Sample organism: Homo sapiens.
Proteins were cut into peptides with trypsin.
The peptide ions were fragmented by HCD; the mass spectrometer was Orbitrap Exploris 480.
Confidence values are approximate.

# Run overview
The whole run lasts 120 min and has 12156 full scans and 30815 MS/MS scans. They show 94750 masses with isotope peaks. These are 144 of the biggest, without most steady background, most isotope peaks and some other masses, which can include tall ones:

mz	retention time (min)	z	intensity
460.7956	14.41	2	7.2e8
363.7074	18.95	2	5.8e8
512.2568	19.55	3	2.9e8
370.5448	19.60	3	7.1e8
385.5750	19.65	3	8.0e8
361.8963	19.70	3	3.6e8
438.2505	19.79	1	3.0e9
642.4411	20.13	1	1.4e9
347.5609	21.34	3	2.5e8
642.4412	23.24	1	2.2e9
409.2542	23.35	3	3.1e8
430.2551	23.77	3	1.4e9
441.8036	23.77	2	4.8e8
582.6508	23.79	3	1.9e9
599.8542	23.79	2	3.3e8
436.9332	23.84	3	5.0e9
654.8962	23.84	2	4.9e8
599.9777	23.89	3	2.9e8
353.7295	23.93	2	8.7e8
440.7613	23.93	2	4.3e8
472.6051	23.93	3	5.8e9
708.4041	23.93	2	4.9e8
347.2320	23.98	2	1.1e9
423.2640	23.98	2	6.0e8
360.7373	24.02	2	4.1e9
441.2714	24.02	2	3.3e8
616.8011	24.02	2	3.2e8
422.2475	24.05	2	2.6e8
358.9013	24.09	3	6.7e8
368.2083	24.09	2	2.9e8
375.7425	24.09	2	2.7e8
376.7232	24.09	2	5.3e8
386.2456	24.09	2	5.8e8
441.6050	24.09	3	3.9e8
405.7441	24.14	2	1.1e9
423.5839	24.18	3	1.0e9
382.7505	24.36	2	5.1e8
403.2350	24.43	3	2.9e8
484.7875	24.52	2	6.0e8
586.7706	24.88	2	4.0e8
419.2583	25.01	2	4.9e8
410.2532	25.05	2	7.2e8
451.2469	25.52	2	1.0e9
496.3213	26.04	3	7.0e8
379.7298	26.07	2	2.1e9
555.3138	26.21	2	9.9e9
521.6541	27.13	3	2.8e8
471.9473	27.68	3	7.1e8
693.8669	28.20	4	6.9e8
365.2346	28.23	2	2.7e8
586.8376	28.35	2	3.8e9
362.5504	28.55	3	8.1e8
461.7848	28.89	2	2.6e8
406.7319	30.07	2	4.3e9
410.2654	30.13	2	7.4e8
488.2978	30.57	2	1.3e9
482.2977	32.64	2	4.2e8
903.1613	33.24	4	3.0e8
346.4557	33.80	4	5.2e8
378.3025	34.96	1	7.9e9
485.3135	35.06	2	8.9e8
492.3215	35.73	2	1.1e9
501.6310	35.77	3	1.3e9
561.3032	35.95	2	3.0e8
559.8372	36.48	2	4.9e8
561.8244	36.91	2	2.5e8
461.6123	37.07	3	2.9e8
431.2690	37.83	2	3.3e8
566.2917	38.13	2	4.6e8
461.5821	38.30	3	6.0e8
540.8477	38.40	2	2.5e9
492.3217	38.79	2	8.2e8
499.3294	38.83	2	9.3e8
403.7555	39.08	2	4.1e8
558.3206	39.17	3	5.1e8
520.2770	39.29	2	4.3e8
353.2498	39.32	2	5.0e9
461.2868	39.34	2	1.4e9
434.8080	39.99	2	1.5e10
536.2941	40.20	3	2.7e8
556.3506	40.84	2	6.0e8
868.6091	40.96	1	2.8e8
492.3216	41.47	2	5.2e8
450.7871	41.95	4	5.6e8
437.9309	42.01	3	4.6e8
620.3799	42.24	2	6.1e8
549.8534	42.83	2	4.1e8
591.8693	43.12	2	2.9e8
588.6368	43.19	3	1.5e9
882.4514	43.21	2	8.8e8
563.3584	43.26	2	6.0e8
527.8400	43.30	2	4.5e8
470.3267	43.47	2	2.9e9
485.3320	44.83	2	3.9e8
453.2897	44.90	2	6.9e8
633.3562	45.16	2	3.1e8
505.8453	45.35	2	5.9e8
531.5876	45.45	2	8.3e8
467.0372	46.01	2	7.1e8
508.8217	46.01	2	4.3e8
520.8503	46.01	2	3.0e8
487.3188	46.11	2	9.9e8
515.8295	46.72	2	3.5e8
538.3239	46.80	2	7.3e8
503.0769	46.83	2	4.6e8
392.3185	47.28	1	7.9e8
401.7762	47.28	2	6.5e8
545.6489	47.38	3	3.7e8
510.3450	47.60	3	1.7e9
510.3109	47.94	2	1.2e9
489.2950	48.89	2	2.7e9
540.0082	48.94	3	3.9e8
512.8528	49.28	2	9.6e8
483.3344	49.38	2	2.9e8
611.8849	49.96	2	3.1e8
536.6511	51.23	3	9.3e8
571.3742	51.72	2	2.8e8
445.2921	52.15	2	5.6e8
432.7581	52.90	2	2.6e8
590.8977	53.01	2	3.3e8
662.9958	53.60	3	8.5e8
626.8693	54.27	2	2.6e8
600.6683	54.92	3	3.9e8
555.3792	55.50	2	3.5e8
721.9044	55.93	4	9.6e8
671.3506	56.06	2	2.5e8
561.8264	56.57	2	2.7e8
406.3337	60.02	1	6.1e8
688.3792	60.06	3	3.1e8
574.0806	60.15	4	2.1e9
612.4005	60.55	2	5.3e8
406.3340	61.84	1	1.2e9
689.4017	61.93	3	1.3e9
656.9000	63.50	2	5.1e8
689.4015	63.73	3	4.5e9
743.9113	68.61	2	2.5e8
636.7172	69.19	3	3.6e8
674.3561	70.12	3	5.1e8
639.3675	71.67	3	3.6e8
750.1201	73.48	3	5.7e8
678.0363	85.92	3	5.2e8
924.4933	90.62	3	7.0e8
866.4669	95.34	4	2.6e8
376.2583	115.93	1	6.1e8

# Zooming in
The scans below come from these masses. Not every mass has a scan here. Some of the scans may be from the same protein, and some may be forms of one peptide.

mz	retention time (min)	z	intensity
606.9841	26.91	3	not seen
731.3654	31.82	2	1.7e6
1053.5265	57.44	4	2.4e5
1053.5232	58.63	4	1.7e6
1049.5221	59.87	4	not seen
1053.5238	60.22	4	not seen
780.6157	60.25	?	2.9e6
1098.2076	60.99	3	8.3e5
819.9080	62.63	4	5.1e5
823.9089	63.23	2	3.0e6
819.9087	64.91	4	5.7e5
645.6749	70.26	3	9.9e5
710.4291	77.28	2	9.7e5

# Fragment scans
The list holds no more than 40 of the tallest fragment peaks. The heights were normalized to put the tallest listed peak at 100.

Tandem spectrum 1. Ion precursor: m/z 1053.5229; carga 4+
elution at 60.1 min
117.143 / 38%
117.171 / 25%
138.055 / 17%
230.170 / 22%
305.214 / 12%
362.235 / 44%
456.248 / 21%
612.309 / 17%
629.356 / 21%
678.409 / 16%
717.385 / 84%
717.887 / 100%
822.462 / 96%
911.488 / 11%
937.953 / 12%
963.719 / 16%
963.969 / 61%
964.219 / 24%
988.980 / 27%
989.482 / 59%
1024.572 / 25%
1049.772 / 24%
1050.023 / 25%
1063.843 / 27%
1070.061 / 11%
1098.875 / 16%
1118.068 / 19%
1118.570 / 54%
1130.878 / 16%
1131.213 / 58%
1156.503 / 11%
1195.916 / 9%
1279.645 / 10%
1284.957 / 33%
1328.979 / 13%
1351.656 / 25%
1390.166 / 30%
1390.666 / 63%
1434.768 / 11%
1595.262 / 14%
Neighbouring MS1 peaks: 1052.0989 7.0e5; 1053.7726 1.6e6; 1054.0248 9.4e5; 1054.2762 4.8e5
Peak annotations:
- 678.41: y4
- 822.46: y6
- 717.39: y12²⁺
- 988.98: y18²⁺
- 362.24: b1
- 629.36: b4
- 911.49: b7
- 1024.57: b8
- 1118.07: b21²⁺
- 305.21: cleaved tag
- 717.89: y12²⁺ iso1
- 989.48: y18²⁺ iso1
Candidate: (tmtpro)-GPP(ox)GPQGLP(ox)GLAGTAGEP(ox)GRDGNP(ox)GSDGLP(ox)GRDGSP(ox)GGK(tmtpro)
Assignment confidence: 35%
Source protein: Collagen alpha-1(III) chain (COL3A1, P02461), if the peptide is right

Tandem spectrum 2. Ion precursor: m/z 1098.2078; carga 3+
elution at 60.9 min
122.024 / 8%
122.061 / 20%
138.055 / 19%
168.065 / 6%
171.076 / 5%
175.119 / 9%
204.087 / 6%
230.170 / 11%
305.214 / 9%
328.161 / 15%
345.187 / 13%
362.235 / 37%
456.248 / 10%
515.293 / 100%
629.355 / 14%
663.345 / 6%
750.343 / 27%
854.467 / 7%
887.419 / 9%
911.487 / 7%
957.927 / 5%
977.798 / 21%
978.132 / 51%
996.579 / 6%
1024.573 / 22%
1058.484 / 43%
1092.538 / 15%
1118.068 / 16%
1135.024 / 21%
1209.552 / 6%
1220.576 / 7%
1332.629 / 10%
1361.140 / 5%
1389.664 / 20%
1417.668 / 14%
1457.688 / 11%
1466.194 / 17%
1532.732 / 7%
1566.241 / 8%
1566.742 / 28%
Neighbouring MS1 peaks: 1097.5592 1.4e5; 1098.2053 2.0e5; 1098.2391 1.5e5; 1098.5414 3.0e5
Peak annotations:
- 175.12: y1
- 345.19: y3
- 515.29: y5
- 887.42: y9
- 1058.48: y11
- 750.34: y15²⁺
- 957.93: y20²⁺
- 1135.02: y24²⁺
- 1332.63: y28²⁺
- 1361.14: y29²⁺
- 1417.67: y30²⁺
- 1466.19: y31²⁺
- 977.80: y31³⁺
- 362.24: b1
- 629.36: b4
- 854.47: b6
- 911.49: b7
- 1024.57: b8
- 1118.07: b21²⁺
- 1389.66: b27²⁺
- 328.16: y3-NH3
- 1457.69: y31-NH3²⁺
- 996.58: a8
- 1092.54: precursor-NH3³⁺
- 171.08: P(ox)G internal
- 305.21: cleaved tag
- 978.13: y31³⁺ iso1
Candidate: (tmtpro)-GPP(ox)GPQGLP(ox)GLAGTAGEP(ox)GRDGNP(ox)GSDGLP(ox)GR
Assignment confidence: 40%
Source protein: Collagen alpha-1(III) chain (COL3A1, P02461), if the peptide is right

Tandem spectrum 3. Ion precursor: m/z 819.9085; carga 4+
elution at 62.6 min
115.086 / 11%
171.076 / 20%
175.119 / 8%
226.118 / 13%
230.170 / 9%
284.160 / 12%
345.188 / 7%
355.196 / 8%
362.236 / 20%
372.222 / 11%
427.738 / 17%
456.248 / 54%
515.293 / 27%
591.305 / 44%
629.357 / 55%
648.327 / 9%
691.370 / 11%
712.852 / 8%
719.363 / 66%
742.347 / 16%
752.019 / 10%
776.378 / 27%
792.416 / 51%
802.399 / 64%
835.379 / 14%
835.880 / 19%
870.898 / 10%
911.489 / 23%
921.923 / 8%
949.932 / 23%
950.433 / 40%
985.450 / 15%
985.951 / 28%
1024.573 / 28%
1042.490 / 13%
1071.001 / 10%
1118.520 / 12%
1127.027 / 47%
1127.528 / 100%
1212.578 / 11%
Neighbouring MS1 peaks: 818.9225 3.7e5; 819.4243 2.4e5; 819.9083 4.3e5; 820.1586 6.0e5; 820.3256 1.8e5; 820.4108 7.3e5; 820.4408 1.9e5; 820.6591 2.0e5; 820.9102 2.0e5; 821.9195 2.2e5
Peak annotations:
- 175.12: y1
- 345.19: y3
- 515.29: y5
- 1042.49: y11
- 742.35: y15²⁺
- 835.38: y17²⁺
- 870.90: y18²⁺
- 949.93: y20²⁺
- 985.45: y21²⁺
- 1127.03: y24²⁺
- 362.24: b1
- 629.36: b4
- 911.49: b7
- 1024.57: b8
- 1118.52: y24-NH3²⁺
- 284.16: GLP(ox) internal
- 355.20: P(ox)GLA internal
- 835.88: y17²⁺ iso1
- 950.43: y20²⁺ iso1
- 985.95: y21²⁺ iso1
- 1127.53: y24²⁺ iso1
Candidate: (tmtpro)-GPP(ox)GPQGLP(ox)GLAGTAGEP(ox)GRDGNPGSDGLP(ox)GR
Assignment confidence: 35%
Source protein: Collagen alpha-1(III) chain (COL3A1, P02461), if the peptide is right

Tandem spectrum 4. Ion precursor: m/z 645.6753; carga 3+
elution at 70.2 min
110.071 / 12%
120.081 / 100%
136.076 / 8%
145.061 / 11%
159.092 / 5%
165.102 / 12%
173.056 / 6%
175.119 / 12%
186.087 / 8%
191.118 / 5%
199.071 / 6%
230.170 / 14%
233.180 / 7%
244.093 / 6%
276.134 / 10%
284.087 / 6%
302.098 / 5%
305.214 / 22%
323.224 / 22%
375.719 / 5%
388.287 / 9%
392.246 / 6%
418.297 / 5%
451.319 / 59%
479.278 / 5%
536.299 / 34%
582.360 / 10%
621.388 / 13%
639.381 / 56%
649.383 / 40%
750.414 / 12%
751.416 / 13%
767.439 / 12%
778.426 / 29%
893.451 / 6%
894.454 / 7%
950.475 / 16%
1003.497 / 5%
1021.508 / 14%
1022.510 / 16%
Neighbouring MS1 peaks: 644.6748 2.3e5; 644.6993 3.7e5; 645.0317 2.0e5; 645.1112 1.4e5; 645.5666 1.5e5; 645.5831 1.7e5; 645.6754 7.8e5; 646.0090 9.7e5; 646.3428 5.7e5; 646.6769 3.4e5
Peak annotations:
- 451.32: y1
- 582.36: y2
- 639.38: y3
- 767.44: y4
- 392.25: b1
- 479.28: b2
- 536.30: b3
- 649.38: b4
- 778.43: b5
- 893.45: b6
- 950.48: b7
- 1021.51: b8
- 750.41: y4-NH3
- 1003.50: b8-H2O
- 621.39: a4
- 145.06: SG internal
- 173.06: N(deam)G internal
- 186.09: QG internal
- 244.09: N(deam)GA internal
- 276.13: FQ internal
- 284.09: EN(deam)G-H2O internal
- 302.10: EN(deam)G internal
- 120.08: immonium F
- 305.21: cleaved tag
- 894.45: b6 iso1
- 1022.51: b8 iso1
Candidate: (tmtpro)-SSGIEN(deam)GAFQGMK(tmtpro)
Assignment confidence: 99%
Source protein: Decorin (DCN, P07585)

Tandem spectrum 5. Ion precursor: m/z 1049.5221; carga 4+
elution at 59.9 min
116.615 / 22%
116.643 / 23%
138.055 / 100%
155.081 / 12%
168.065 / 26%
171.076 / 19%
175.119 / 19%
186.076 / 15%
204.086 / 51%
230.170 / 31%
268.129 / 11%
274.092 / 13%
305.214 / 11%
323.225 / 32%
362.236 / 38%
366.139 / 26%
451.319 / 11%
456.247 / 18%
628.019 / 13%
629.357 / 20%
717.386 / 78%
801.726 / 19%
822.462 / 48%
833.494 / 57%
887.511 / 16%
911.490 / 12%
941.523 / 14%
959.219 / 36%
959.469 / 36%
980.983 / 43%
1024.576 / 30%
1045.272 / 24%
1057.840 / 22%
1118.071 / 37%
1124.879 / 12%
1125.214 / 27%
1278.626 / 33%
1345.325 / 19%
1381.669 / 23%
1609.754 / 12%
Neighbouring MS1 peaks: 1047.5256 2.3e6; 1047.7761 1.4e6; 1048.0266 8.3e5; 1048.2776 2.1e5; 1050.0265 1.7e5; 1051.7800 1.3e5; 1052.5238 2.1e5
Peak annotations:
- 451.32: y1
- 822.46: y6
- 717.39: y12²⁺
- 980.98: y18²⁺
- 1057.84: y31³⁺
- 1278.63: y38³⁺
- 959.22: y38⁴⁺
- 362.24: b1
- 629.36: b4
- 911.49: b7
- 1024.58: b8
- 1118.07: b21²⁺
- 1381.67: b27²⁺
- 1125.21: b33³⁺
- 1045.27: precursor-NH3⁴⁺
- 155.08: GP internal
- 171.08: P(ox)G internal
- 268.13: PP(ox)G internal
- 305.21: cleaved tag
- 959.47: y38⁴⁺ iso1
Candidate: (tmtpro)-GPP(ox)GPQGLP(ox)GLAGTAGEP(ox)GRDGNPGSDGLP(ox)GRDGSP(ox)GGK(tmtpro)
Assignment confidence: 35%
Source protein: Collagen alpha-1(III) chain (COL3A1, P02461), if the peptide is right

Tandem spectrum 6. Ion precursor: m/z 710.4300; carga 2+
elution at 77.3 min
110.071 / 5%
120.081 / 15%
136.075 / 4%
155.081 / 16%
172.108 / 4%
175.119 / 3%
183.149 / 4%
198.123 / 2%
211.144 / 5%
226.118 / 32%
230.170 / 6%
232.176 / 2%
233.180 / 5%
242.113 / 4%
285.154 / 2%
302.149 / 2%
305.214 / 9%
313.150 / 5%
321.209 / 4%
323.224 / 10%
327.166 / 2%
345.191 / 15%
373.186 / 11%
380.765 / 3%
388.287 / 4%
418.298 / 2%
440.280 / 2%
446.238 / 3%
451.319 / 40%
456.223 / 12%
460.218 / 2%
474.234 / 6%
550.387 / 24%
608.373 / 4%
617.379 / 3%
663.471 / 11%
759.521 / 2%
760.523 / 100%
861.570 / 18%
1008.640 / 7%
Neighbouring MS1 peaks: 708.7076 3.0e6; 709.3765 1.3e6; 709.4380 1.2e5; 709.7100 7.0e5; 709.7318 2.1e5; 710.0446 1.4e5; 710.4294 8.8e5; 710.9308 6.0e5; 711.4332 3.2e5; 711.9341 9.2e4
Peak annotations:
- 451.32: y1
- 550.39: y2
- 663.47: y3
- 760.52: y4
- 861.57: y5
- 1008.64: y6
- 617.38: y9²⁺
- 608.37: y9-H2O²⁺
- 155.08: PG internal
- 183.15: PL-CO internal
- 211.14: PL internal
- 226.12: PGA internal
- 242.11: SPG internal
- 313.15: SPGA internal
- 373.19: PGAF internal
- 474.23: PGAFT internal
- 120.08: immonium F
- 305.21: cleaved tag
Candidate: VSPGAFTPLVK(tmtpro)
Assignment confidence: 99%
Source protein: Decorin (DCN, P07585)

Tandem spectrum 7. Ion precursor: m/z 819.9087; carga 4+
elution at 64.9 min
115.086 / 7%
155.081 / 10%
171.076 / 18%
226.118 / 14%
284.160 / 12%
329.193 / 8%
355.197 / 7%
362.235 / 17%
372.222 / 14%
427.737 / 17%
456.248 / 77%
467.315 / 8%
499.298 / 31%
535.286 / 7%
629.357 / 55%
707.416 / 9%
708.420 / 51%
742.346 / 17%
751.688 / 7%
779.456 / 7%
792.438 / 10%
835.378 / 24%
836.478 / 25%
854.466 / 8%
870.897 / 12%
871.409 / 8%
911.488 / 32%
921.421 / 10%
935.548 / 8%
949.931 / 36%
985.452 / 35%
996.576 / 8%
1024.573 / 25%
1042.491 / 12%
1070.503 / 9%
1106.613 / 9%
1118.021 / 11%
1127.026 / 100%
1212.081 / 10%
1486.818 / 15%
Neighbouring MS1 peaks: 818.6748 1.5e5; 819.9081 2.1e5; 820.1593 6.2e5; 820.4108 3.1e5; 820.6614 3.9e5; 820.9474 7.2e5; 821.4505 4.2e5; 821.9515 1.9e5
Peak annotations:
- 329.19: y3
- 499.30: y5
- 1042.49: y11
- 742.35: y15²⁺
- 835.38: y17²⁺
- 870.90: y18²⁺
- 921.42: y19²⁺
- 949.93: y20²⁺
- 1070.50: y23²⁺
- 1127.03: y24²⁺
- 751.69: y24³⁺
- 1212.08: y26²⁺
- 362.24: b1
- 629.36: b4
- 854.47: b6
- 911.49: b7
- 1024.57: b8
- 1118.02: y24-H2O²⁺
- 996.58: a8
- 155.08: GP internal
- 171.08: P(ox)G internal
- 226.12: PQ internal
- 284.16: GLP(ox) internal
- 355.20: P(ox)GLA internal
Candidate: (tmtpro)-GPP(ox)GPQGLP(ox)GLAGTAGEP(ox)GRDGNP(ox)GSDGLPGR
Assignment confidence: 35%
Source protein: Collagen alpha-1(III) chain (COL3A1, P02461), if the peptide is right

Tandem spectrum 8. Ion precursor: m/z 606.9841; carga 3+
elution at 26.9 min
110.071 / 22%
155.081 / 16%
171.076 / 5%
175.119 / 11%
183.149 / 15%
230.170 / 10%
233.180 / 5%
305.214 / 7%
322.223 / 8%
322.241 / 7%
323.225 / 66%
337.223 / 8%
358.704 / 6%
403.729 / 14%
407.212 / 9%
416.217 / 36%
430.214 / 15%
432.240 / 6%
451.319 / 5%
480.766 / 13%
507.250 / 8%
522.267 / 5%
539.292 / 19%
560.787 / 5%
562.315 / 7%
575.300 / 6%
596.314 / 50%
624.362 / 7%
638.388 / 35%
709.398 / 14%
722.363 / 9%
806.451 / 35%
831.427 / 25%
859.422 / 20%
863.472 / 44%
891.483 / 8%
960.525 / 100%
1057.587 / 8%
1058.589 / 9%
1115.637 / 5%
Peak annotations:
- 175.12: y1
- 539.29: y5
- 596.31: y6
- 709.40: y7
- 806.45: y8
- 403.73: y8²⁺
- 863.47: y9
- 432.24: y9²⁺
- 960.53: y10
- 480.77: y10²⁺
- 722.36: b5
- 859.42: b6
- 430.21: b6²⁺
- 507.25: b8²⁺
- 522.27: y5-NH3
- 831.43: a6
- 155.08: PG internal
- 171.08: P(ox)G internal
- 110.07: immonium H
- 305.21: cleaved tag
Candidate: (tmtpro)-DGTSGHPGPIGPP(ox)GPR
Assignment confidence: 65%
Source protein: Collagen alpha-1(III) chain (COL3A1, P02461), if the peptide is right

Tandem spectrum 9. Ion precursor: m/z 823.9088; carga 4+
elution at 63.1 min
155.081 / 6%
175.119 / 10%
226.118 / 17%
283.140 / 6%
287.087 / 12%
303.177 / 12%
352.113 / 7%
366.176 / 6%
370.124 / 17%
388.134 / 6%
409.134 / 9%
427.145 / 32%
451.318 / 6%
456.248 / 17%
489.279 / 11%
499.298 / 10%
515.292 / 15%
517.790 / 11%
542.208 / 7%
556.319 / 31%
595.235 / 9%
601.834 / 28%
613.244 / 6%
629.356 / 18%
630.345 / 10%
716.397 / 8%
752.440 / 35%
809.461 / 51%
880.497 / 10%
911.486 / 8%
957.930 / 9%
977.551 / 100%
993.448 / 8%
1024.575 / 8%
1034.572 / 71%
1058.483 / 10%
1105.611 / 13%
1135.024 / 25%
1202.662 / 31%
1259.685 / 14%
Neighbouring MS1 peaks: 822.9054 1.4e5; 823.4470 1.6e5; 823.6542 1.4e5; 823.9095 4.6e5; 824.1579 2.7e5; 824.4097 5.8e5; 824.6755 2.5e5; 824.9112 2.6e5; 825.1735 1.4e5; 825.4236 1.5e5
Peak annotations:
- 175.12: y1
- 515.29: y5
- 1058.48: y11
- 957.93: y20²⁺
- 993.45: y21²⁺
- 1135.02: y24²⁺
- 629.36: b4
- 911.49: b7
- 1024.58: b8
Candidate: (tmtpro)-GPP(ox)GPQGLP(ox)GLAGTAGEP(ox)GRDGNP(ox)GSDGLP(ox)GR
Assignment confidence: 35%
Source protein: Collagen alpha-1(III) chain (COL3A1, P02461), if the peptide is right

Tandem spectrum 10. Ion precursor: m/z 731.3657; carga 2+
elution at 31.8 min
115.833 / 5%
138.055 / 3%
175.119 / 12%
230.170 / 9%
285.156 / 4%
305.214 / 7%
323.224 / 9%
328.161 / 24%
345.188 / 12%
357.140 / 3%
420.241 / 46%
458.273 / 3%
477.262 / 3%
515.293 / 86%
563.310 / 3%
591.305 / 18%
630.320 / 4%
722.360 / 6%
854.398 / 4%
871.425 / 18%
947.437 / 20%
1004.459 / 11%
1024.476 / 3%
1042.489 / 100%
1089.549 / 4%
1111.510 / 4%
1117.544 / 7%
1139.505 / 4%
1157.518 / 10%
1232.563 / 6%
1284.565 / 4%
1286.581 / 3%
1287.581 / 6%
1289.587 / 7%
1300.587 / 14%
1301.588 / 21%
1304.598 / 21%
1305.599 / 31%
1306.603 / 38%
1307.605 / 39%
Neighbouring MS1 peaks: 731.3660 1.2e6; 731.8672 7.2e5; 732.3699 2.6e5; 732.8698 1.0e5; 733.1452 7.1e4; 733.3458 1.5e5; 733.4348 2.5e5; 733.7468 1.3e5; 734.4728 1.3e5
Peak annotations:
- 175.12: y1
- 345.19: y3
- 458.27: y4
- 515.29: y5
- 630.32: y6
- 871.43: y9
- 1042.49: y11
- 420.24: b1
- 477.26: b2
- 591.31: b3
- 947.44: b7
- 1004.46: b8
- 1117.54: b9
- 328.16: y3-NH3
- 854.40: y9-NH3
- 1024.48: y11-H2O
- 563.31: a3
- 1089.55: a9
- 722.36: precursor-H2O²⁺
- 357.14: PGSD internal
- 305.21: cleaved tag
Candidate: (tmtpro)-DGNPGSDGLP(ox)GR
Assignment confidence: 75%
Source protein: Collagen alpha-1(III) chain (COL3A1, P02461), if the peptide is right

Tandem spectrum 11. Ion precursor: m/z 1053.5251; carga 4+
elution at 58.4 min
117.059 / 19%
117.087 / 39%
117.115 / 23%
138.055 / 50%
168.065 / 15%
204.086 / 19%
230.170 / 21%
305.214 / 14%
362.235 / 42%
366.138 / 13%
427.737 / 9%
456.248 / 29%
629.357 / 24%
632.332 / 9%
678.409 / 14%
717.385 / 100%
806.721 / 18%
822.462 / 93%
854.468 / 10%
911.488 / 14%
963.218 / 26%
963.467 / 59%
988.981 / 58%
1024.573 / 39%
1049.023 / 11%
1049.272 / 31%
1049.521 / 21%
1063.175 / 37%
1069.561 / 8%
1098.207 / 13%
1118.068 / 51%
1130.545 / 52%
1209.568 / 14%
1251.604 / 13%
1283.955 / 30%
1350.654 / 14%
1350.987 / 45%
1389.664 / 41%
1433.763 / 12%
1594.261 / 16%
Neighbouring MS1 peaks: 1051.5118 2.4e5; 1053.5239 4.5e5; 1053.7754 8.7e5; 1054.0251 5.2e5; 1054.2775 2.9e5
Peak annotations:
- 678.41: y4
- 822.46: y6
- 632.33: y10²⁺
- 1433.76: y12
- 717.39: y12²⁺
- 988.98: y18²⁺
- 806.72: y22³⁺
- 1594.26: y31²⁺
- 1063.18: y31³⁺
- 1251.60: y37³⁺
- 1283.96: y38³⁺
- 963.22: y38⁴⁺
- 362.24: b1
- 629.36: b4
- 854.47: b6
- 911.49: b7
- 1024.57: b8
- 1118.07: b21²⁺
- 1389.66: b27²⁺
- 1130.55: b33³⁺
- 1049.02: precursor-H2O⁴⁺
- 1049.27: precursor-NH3⁴⁺
- 305.21: cleaved tag
- 963.47: y38⁴⁺ iso1
- 1049.52: precursor-NH3⁴⁺ iso1
Candidate: (tmtpro)-GPP(ox)GPQGLP(ox)GLAGTAGEP(ox)GRDGNP(ox)GSDGLP(ox)GRDGSP(ox)GGK(tmtpro)
Assignment confidence: 35%
Source protein: Collagen alpha-1(III) chain (COL3A1, P02461), if the peptide is right

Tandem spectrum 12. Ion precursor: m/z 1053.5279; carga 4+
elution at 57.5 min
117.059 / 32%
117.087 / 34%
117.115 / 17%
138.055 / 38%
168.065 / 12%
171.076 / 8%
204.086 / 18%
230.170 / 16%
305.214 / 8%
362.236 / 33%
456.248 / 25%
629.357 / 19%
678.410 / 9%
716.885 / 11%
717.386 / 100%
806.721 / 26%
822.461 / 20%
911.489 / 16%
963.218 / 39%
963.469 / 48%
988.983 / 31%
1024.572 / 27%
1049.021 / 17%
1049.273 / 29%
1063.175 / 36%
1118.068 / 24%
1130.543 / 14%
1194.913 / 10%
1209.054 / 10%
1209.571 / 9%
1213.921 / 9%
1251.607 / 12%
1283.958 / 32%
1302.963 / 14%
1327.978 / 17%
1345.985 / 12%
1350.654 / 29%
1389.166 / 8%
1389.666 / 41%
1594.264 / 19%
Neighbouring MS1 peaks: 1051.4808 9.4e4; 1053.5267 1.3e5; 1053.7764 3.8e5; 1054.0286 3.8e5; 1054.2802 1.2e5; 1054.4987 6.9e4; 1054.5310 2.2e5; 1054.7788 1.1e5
Peak annotations:
- 678.41: y4
- 822.46: y6
- 717.39: y12²⁺
- 988.98: y18²⁺
- 1209.57: y22²⁺
- 806.72: y22³⁺
- 1594.26: y31²⁺
- 1063.18: y31³⁺
- 1194.91: y35³⁺
- 1213.92: y36³⁺
- 1251.61: y37³⁺
- 1283.96: y38³⁺
- 963.22: y38⁴⁺
- 362.24: b1
- 629.36: b4
- 911.49: b7
- 1024.57: b8
- 1118.07: b21²⁺
- 1389.67: b27²⁺
- 1130.54: b33³⁺
- 1049.02: precursor-H2O⁴⁺
- 1049.27: precursor-NH3⁴⁺
- 171.08: P(ox)G internal
- 305.21: cleaved tag
- 963.47: y38⁴⁺ iso1
Candidate: (tmtpro)-GPP(ox)GPQGLP(ox)GLAGTAGEP(ox)GRDGNP(ox)GSDGLP(ox)GRDGSP(ox)GGK(tmtpro)
Assignment confidence: 35%
Source protein: Collagen alpha-1(III) chain (COL3A1, P02461), if the peptide is right

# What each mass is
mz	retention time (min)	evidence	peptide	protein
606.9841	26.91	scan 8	(tmtpro)-DGTSGHPGPIGPP(ox)GPR (uncertain)	COL3A1, if the peptide is right
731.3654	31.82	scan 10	(tmtpro)-DGNPGSDGLP(ox)GR (uncertain)	COL3A1, if the peptide is right
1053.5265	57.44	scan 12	(tmtpro)-GPP(ox)GPQGLP(ox)GLAGTAGEP(ox)GRDGNP(ox)GSDGLP(ox)GRDGSP(ox)GGK(tmtpro) (only a guess)	COL3A1, if the peptide is right
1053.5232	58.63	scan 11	(tmtpro)-GPP(ox)GPQGLP(ox)GLAGTAGEP(ox)GRDGNP(ox)GSDGLP(ox)GRDGSP(ox)GGK(tmtpro) (only a guess)	COL3A1, if the peptide is right
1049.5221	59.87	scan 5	(tmtpro)-GPP(ox)GPQGLP(ox)GLAGTAGEP(ox)GRDGNPGSDGLP(ox)GRDGSP(ox)GGK(tmtpro) (only a guess)	COL3A1, if the peptide is right
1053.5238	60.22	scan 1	(tmtpro)-GPP(ox)GPQGLP(ox)GLAGTAGEP(ox)GRDGNP(ox)GSDGLP(ox)GRDGSP(ox)GGK(tmtpro) (only a guess)	COL3A1, if the peptide is right
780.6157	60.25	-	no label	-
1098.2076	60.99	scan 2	(tmtpro)-GPP(ox)GPQGLP(ox)GLAGTAGEP(ox)GRDGNP(ox)GSDGLP(ox)GR (only a guess)	COL3A1, if the peptide is right
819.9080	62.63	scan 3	(tmtpro)-GPP(ox)GPQGLP(ox)GLAGTAGEP(ox)GRDGNPGSDGLP(ox)GR (only a guess)	COL3A1, if the peptide is right
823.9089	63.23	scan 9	(tmtpro)-GPP(ox)GPQGLP(ox)GLAGTAGEP(ox)GRDGNP(ox)GSDGLP(ox)GR (only a guess)	COL3A1, if the peptide is right
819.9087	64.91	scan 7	(tmtpro)-GPP(ox)GPQGLP(ox)GLAGTAGEP(ox)GRDGNP(ox)GSDGLPGR (only a guess)	COL3A1, if the peptide is right
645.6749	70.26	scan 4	(tmtpro)-SSGIEN(deam)GAFQGMK(tmtpro)	DCN
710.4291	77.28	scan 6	VSPGAFTPLVK(tmtpro)	DCN

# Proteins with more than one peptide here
- Scans 4 and 6: 2 peptides of Decorin (DCN, P07585). These scans cover residues 120-130 and 188-200 of its 359 residues.